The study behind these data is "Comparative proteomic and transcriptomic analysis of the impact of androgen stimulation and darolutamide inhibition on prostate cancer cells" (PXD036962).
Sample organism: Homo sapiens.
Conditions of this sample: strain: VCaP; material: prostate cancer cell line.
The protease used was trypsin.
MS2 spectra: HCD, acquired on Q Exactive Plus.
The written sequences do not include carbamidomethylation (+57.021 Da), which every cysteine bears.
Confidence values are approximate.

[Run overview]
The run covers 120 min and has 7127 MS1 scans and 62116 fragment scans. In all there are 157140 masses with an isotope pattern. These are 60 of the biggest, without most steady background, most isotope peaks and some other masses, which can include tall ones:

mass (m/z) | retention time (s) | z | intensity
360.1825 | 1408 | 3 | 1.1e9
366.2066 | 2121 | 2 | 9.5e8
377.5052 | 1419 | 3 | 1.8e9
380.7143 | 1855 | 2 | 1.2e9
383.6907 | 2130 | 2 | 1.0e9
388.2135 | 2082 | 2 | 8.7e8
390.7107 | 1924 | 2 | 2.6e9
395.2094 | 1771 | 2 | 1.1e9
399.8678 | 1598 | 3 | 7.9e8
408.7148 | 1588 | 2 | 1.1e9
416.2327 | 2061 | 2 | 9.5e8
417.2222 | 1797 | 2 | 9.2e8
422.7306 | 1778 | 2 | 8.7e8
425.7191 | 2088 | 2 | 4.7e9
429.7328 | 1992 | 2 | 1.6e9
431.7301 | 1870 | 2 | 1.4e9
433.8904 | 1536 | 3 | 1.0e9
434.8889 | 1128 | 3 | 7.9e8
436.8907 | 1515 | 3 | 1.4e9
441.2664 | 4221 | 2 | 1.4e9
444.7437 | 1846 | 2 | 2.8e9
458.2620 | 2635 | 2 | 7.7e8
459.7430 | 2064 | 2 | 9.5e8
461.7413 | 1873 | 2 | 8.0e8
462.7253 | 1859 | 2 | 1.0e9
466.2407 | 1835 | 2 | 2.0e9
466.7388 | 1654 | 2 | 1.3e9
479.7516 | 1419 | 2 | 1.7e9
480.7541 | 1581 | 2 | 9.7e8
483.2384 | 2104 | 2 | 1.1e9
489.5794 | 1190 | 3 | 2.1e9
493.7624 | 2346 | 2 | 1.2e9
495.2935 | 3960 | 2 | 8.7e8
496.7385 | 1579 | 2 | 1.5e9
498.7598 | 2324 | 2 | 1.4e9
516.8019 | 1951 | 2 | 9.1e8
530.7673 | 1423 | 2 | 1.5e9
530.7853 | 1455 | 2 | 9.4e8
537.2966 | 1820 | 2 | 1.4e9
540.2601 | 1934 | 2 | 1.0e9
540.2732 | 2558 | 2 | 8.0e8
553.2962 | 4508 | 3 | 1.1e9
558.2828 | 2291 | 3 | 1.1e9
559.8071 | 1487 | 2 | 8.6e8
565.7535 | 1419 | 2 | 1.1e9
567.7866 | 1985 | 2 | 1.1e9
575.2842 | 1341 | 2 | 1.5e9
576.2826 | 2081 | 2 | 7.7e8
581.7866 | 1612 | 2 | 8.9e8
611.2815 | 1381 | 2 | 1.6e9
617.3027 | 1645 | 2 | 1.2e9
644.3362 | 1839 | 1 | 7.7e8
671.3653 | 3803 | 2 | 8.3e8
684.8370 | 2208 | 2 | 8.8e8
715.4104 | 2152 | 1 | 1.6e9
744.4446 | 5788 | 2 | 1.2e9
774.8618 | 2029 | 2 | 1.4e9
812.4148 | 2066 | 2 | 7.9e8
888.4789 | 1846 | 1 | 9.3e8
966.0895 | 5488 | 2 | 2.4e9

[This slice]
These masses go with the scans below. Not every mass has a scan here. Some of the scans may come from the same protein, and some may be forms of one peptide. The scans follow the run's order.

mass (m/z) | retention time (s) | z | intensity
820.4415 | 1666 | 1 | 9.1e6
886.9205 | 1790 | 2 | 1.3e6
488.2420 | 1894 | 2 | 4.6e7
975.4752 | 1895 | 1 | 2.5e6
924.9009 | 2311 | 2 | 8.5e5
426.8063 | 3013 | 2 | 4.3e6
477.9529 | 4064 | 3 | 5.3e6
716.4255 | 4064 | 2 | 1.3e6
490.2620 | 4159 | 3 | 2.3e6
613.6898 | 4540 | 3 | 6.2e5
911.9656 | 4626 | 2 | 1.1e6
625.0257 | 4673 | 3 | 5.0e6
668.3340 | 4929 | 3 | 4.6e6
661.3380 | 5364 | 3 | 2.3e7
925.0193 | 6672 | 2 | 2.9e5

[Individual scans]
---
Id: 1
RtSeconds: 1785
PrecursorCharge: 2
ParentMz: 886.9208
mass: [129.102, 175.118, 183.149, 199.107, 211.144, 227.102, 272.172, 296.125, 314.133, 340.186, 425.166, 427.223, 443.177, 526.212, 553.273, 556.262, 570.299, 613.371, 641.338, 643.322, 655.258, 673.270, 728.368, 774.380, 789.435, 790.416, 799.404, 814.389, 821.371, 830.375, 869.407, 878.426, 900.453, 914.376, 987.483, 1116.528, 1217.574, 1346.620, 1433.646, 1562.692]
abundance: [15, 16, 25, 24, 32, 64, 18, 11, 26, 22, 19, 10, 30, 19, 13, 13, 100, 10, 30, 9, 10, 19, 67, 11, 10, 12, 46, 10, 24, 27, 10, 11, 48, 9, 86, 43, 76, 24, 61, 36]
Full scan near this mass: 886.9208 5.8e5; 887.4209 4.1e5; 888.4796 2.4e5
Leading candidate: IPESETESTASAPNSPR
How sure: almost certain, 99%
Source protein: Son of sevenless homolog 1 (SOS1, Q07889)
Ion assignments: 175.118 -> y1; 183.149 -> a2; 199.107 -> internal PE-CO; 211.144 -> b2; 227.102 -> internal PE; 272.172 -> y2; 296.125 -> internal PES-H2O; 314.133 -> internal PES; 340.186 -> b3; 427.223 -> b4; 443.177 -> internal PESE; 553.273 -> y5-NH3; 556.262 -> b5; 570.299 -> y5; 641.338 -> y6; 673.270 -> internal PESETE; 728.368 -> y7; 799.404 -> y8; 821.371 -> y16-H2O^2; 830.375 -> y16^2; 900.453 -> y9; 987.483 -> y10; 1116.528 -> y11; 1217.574 -> y12; 1346.620 -> y13; 1433.646 -> y14; 1562.692 -> y15

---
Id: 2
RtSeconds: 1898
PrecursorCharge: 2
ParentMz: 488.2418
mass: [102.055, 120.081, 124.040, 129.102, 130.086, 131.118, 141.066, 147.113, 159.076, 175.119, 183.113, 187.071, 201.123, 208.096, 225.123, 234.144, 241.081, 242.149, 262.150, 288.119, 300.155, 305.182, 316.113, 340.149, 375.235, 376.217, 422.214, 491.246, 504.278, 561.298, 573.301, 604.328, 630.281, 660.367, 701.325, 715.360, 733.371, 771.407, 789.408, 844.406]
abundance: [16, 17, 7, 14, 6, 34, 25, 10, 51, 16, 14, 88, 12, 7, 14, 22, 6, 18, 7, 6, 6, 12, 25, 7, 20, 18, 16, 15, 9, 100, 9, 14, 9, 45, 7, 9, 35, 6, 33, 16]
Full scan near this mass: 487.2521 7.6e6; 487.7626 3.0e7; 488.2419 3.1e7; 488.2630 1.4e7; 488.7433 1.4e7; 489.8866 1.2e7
Leading candidate: GEEVGELSR
How sure: almost certain, 99%
Source protein: 2',3'-cyclic-nucleotide 3'-phosphodiesterase (CNP, P09543)
Ion assignments: 102.055 -> imm E; 159.076 -> a2; 175.119 -> y1; 183.113 -> internal LS-H2O; 187.071 -> b2; 201.123 -> internal LS; 262.150 -> y2; 288.119 -> a3; 300.155 -> internal GEL; 316.113 -> b3; 375.235 -> y3; 504.278 -> y4; 561.298 -> y5; 660.367 -> y6; 789.408 -> y7

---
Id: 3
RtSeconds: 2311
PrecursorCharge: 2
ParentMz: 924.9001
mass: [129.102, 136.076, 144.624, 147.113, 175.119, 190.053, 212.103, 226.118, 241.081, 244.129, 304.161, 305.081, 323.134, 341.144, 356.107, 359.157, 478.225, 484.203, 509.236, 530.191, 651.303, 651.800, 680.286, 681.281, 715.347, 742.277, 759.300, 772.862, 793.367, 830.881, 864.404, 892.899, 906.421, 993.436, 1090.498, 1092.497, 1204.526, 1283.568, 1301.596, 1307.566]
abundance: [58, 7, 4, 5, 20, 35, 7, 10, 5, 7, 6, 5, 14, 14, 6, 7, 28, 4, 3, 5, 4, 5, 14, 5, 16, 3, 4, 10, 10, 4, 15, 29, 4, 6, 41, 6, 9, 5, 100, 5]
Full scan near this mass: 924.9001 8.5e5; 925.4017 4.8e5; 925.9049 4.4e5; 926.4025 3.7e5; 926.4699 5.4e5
Leading candidate: [+42.0106]-M[+15.9949]DDKPNPEALSDSSER
How sure: almost certain, 99%
Source protein: Manganese-dependent ADP-ribose/CDP-alcohol diphosphatase (ADPRM, Q3LIE5)
Ion assignments: 175.119 -> y1; 190.053 -> b1; 212.103 -> internal PN; 241.081 -> b2-CH4SO; 244.129 -> internal DK; 304.161 -> y2; 305.081 -> b2; 323.134 -> internal NPE-H2O; 341.144 -> internal NPE; 356.107 -> b3-CH4SO; 359.157 -> internal DDK; 478.225 -> y4; 484.203 -> b4-CH4SO; 509.236 -> internal PNPEA; 530.191 -> b4-H2O; 651.303 -> y12^2; 651.800 -> y12^2 isotope; 680.286 -> y6; 715.347 -> y13^2; 742.277 -> b6-NH3; 759.300 -> b6; 772.862 -> y14^2; 793.367 -> y7; 864.404 -> y8; 892.899 -> precursor-CH4SO^2; 993.436 -> y9; 1090.498 -> y10; 1301.596 -> y12; 1307.566 -> b12-CH4SO

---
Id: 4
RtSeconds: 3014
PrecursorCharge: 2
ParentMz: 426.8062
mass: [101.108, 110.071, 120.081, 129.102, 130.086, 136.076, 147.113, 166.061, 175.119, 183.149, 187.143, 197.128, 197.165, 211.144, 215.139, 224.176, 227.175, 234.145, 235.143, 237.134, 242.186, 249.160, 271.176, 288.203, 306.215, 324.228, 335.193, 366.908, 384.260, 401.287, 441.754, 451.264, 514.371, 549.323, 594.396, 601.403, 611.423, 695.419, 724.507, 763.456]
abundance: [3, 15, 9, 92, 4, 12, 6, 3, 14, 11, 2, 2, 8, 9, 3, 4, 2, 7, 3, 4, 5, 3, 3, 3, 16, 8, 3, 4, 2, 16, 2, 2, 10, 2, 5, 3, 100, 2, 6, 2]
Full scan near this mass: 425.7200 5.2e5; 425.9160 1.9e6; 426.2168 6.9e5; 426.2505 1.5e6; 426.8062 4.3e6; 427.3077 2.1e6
Leading candidate: KIPIIIR
How sure: almost certain, 99%
Source protein: DNA-directed RNA polymerases I, II, and III subunit RPABC2 (POLR2F, P61218)
Ion assignments: 101.108 -> a1; 175.119 -> y1; 183.149 -> internal IP-CO; 211.144 -> internal IP; 224.176 -> b2-H2O; 227.175 -> internal II; 242.186 -> b2; 271.176 -> y2-NH3; 288.203 -> y2; 306.215 -> y5^2; 324.228 -> internal IPI; 384.260 -> y3-NH3; 401.287 -> y3; 514.371 -> y4; 594.396 -> y5-NH3; 611.423 -> y5; 724.507 -> y6

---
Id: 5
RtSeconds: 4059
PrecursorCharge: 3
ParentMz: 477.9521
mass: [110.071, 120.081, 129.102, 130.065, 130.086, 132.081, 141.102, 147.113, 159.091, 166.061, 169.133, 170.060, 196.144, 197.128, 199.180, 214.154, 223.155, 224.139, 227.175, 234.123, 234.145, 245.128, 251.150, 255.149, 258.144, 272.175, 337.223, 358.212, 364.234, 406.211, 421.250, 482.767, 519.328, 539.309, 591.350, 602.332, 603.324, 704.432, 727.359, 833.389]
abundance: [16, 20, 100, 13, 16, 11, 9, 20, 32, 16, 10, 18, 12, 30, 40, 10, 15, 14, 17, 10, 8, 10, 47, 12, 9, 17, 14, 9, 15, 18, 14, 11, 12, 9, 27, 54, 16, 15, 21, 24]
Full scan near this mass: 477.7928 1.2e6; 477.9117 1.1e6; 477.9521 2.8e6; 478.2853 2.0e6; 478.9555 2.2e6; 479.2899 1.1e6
Leading candidate: QLLLSFKPVMQK
How sure: highly likely, 90%
Source protein: Eukaryotic translation initiation factor 4 gamma 2 (EIF4G2, P78344)
Ion assignments: 120.081 -> imm F; 129.102 -> y1-H2O; 130.086 -> y1-NH3; 147.113 -> y1; 214.154 -> a2; 224.139 -> b2-H2O; 258.144 -> y2-NH3; 337.223 -> b3-H2O; 406.211 -> y3; 482.767 -> y8^2; 539.309 -> y9^2; 602.332 -> y5

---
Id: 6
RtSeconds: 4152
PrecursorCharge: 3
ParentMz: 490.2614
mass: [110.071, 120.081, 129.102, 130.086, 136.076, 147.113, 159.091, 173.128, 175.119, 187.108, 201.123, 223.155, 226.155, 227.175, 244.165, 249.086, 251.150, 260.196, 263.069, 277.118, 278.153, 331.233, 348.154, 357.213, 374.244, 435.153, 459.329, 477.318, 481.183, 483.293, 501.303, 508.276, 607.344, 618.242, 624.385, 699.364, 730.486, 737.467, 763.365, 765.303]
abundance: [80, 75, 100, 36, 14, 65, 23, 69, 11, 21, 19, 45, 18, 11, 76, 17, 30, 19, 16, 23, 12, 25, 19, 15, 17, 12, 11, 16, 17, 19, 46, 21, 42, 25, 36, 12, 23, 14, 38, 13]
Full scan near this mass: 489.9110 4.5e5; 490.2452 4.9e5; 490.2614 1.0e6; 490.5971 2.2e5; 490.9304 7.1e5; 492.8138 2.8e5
Leading candidate: ISKYMDRAENIK selected as M+1
How sure: more likely than not, 75%
Ion assignments: 129.102 -> y1-H2O; 130.086 -> y1-NH3; 136.076 -> imm Y; 147.113 -> y1; 173.128 -> a2; 201.123 -> b2; 260.196 -> y2; 357.213 -> y3-NH3; 374.244 -> y3

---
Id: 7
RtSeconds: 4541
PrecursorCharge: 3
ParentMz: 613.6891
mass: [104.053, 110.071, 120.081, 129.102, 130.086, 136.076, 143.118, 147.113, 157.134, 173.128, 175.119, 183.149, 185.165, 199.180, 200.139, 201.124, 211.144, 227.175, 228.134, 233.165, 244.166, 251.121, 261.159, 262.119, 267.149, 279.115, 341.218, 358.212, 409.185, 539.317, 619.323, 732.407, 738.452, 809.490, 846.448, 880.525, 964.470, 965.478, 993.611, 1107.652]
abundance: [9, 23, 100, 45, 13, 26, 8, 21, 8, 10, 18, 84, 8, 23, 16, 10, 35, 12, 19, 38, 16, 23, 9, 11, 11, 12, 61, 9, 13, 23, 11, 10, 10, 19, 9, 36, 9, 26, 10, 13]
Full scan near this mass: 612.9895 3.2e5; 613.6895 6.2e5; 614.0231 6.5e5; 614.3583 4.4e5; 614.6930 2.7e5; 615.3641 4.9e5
Leading candidate: PIFFNLNIAAAKPTPPK
How sure: almost certain, 99%
Source protein: Protein SON (SON, P18583)
Ion assignments: 120.081 -> imm F; 129.102 -> y1-H2O; 130.086 -> y1-NH3; 147.113 -> y1; 183.149 -> a2; 200.139 -> internal AK; 211.144 -> b2; 228.134 -> internal NL; 244.166 -> y2; 261.159 -> y5-H2O^2; 262.119 -> internal FN; 341.218 -> y3; 358.212 -> b3; 409.185 -> internal FFN; 539.317 -> y5; 619.323 -> b5; 732.407 -> b6; 738.452 -> y7; 809.490 -> y8; 846.448 -> b7; 880.525 -> y9; 993.611 -> y10; 1107.652 -> y11

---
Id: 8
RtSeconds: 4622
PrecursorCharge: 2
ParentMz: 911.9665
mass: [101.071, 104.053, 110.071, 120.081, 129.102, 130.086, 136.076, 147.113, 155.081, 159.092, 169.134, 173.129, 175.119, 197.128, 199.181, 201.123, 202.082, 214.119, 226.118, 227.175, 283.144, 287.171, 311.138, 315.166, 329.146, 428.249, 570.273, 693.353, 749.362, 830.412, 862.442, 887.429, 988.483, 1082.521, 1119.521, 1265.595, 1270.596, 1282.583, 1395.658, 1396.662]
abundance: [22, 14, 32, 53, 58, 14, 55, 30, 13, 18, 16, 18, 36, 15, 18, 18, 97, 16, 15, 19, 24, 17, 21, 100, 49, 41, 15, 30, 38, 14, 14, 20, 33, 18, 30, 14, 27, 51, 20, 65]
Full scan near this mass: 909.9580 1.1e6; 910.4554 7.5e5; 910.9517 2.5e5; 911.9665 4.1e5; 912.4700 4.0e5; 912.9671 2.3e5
Leading candidate: SNILIYMTGHGGN[+0.9840]GFLK
How sure: more likely than not, 75%
Source protein: GPI-anchor transamidase (PIGK, Q92643), if the peptide is right
Ion assignments: 104.053 -> imm M; 110.071 -> imm H; 120.081 -> imm F; 129.102 -> y1-H2O; 130.086 -> y1-NH3; 136.076 -> imm Y; 147.113 -> y1; 199.181 -> internal IL-CO; 202.082 -> b2; 227.175 -> internal IL; 287.171 -> a3; 315.166 -> b3; 428.249 -> b4; 693.353 -> y7; 830.412 -> y8; 887.429 -> y9; 988.483 -> y10; 1119.521 -> y11; 1282.583 -> y12; 1395.658 -> y13

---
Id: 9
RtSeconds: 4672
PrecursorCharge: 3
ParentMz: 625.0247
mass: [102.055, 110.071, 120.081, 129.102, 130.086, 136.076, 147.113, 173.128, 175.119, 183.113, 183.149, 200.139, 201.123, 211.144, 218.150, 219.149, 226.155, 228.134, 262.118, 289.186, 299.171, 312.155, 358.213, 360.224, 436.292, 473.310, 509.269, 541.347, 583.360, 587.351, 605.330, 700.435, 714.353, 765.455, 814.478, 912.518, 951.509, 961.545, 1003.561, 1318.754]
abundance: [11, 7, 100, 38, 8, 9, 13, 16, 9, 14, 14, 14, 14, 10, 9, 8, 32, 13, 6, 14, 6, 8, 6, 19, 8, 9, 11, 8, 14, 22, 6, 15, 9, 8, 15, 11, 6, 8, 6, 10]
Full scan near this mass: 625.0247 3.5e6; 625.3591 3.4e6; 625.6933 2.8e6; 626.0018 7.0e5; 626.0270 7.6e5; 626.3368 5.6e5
Leading candidate: LSEPKPIFFNLNIAAAK
How sure: almost certain, 99%
Source protein: Protein SON (SON, P18583)
Ion assignments: 102.055 -> imm E; 120.081 -> imm F; 129.102 -> y1-H2O; 130.086 -> y1-NH3; 147.113 -> y1; 173.128 -> a2; 183.113 -> b2-H2O; 183.149 -> internal PI-CO; 200.139 -> y2-H2O; 201.123 -> b2; 211.144 -> internal PI; 218.150 -> y2; 226.155 -> internal PK; 228.134 -> internal NL; 262.118 -> internal FN; 289.186 -> y3; 299.171 -> internal NIA; 312.155 -> b3-H2O; 358.213 -> internal PIF; 360.224 -> y4; 436.292 -> internal PKPI; 473.310 -> y5; 583.360 -> internal PKPIF; 587.351 -> y6; 700.435 -> y7; 765.455 -> b7; 814.478 -> y8; 912.518 -> b8; 961.545 -> y9; 1318.754 -> y12

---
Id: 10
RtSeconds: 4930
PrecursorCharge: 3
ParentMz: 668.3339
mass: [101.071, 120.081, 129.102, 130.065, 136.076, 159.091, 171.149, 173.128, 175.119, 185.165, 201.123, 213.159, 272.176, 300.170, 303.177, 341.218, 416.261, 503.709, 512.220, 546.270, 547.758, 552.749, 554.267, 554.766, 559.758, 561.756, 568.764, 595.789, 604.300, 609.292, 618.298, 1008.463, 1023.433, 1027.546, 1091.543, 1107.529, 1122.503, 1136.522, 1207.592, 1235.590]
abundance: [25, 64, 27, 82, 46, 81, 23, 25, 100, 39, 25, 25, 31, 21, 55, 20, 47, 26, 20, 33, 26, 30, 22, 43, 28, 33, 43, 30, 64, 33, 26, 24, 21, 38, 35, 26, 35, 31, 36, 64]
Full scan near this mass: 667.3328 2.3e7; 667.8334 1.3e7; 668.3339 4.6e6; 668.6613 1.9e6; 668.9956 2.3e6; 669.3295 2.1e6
Leading candidate: unassigned

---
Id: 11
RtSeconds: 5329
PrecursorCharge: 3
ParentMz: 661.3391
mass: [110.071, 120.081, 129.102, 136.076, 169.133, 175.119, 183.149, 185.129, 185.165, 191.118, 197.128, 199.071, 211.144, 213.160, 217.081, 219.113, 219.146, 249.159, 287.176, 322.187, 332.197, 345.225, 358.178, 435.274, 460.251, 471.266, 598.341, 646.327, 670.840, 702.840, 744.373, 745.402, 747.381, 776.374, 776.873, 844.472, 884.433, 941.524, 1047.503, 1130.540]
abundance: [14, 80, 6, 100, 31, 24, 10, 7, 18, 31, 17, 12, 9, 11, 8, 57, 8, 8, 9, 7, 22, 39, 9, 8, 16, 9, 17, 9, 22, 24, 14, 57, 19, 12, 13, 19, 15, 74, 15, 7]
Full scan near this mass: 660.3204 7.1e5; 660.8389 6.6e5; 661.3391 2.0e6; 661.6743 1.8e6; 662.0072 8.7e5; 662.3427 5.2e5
Leading candidate: FALVFPLM[+15.9949]YHTWN[+0.9840]GIR
How sure: almost certain, 99%
Source protein: Succinate dehydrogenase cytochrome b560 subunit, mitochondrial (SDHC, Q99643)
Ion assignments: 110.071 -> imm H; 120.081 -> imm F; 136.076 -> imm Y; 175.119 -> y1; 183.149 -> internal PL-CO; 185.129 -> internal AL; 185.165 -> internal LV-CO; 191.118 -> a2; 211.144 -> internal PL; 213.160 -> internal LV; 219.113 -> b2; 332.197 -> b3; 345.225 -> y3; 358.178 -> internal PLM[+15.9949]; 460.251 -> y4; 646.327 -> y5; 670.840 -> y11-CH4SO^2; 702.840 -> y11^2; 744.373 -> y12-CH4SO^2; 747.381 -> y6; 776.374 -> y12^2; 776.873 -> y12^2 isotope; 884.433 -> y7; 1047.503 -> y8; 1130.540 -> y9-CH4SO

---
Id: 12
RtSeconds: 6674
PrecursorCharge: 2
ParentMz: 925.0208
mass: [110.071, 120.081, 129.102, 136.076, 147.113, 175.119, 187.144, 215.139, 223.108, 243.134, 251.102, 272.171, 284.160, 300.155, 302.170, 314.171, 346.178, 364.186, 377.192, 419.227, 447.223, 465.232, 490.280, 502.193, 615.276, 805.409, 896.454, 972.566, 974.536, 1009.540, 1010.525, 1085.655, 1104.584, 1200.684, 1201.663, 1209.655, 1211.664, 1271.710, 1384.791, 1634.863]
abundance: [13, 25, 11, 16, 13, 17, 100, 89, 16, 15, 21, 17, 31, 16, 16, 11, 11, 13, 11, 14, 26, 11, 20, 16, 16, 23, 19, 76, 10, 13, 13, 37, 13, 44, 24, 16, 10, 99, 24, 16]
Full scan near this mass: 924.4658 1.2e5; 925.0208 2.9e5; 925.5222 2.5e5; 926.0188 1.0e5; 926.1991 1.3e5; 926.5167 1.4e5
Leading candidate: TISYIADIGNIVVLMAR
How sure: almost certain, 99%
Source protein: Amyloid-beta A4 precursor protein-binding family A member 1 (APBA1, Q02410) (or a close relative)
Ion assignments: 136.076 -> imm Y; 175.119 -> y1; 187.144 -> a2; 215.139 -> b2; 223.108 -> internal SY-CO; 251.102 -> internal SY; 284.160 -> b3-H2O; 300.155 -> internal IAD; 302.170 -> b3; 346.178 -> internal ISY-H2O; 364.186 -> internal ISY; 377.192 -> y3; 447.223 -> b4-H2O; 465.232 -> b4; 490.280 -> y4; 972.566 -> y9; 1085.655 -> y10; 1200.684 -> y11; 1271.710 -> y12; 1384.791 -> y13

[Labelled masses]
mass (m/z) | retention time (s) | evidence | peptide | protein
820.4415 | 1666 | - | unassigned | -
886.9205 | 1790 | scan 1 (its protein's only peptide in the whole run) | IPESETESTASAPNSPR | SOS1 (rests on one peptide)
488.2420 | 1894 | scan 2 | GEEVGELSR | CNP
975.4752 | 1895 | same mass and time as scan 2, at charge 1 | GEEVGELSR | CNP
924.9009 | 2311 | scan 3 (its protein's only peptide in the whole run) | [+42.0106]-M[+15.9949]DDKPNPEALSDSSER | ADPRM (rests on one peptide)
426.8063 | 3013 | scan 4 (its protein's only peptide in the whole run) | KIPIIIR | POLR2F (rests on one peptide)
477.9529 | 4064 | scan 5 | QLLLSFKPVMQK | EIF4G2
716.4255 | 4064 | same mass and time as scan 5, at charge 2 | QLLLSFKPVMQK | EIF4G2
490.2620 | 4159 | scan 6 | ISKYMDRAENIK selected as M+1 (uncertain) | -
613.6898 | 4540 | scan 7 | PIFFNLNIAAAKPTPPK | SON
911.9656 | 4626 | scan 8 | SNILIYMTGHGGN[+0.9840]GFLK (uncertain) | PIGK, if the peptide is right
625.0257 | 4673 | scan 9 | LSEPKPIFFNLNIAAAK | SON
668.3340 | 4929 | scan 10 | unassigned | -
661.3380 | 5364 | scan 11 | FALVFPLM[+15.9949]YHTWN[+0.9840]GIR | SDHC
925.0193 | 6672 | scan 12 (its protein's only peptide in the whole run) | TISYIADIGNIVVLMAR | APBA1 (or a close relative) (rests on one peptide)

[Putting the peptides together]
- Scans 7 and 9: 2 peptides of Protein SON (SON, P18583). These scans cover residues 2145-2166 of its 2426 residues.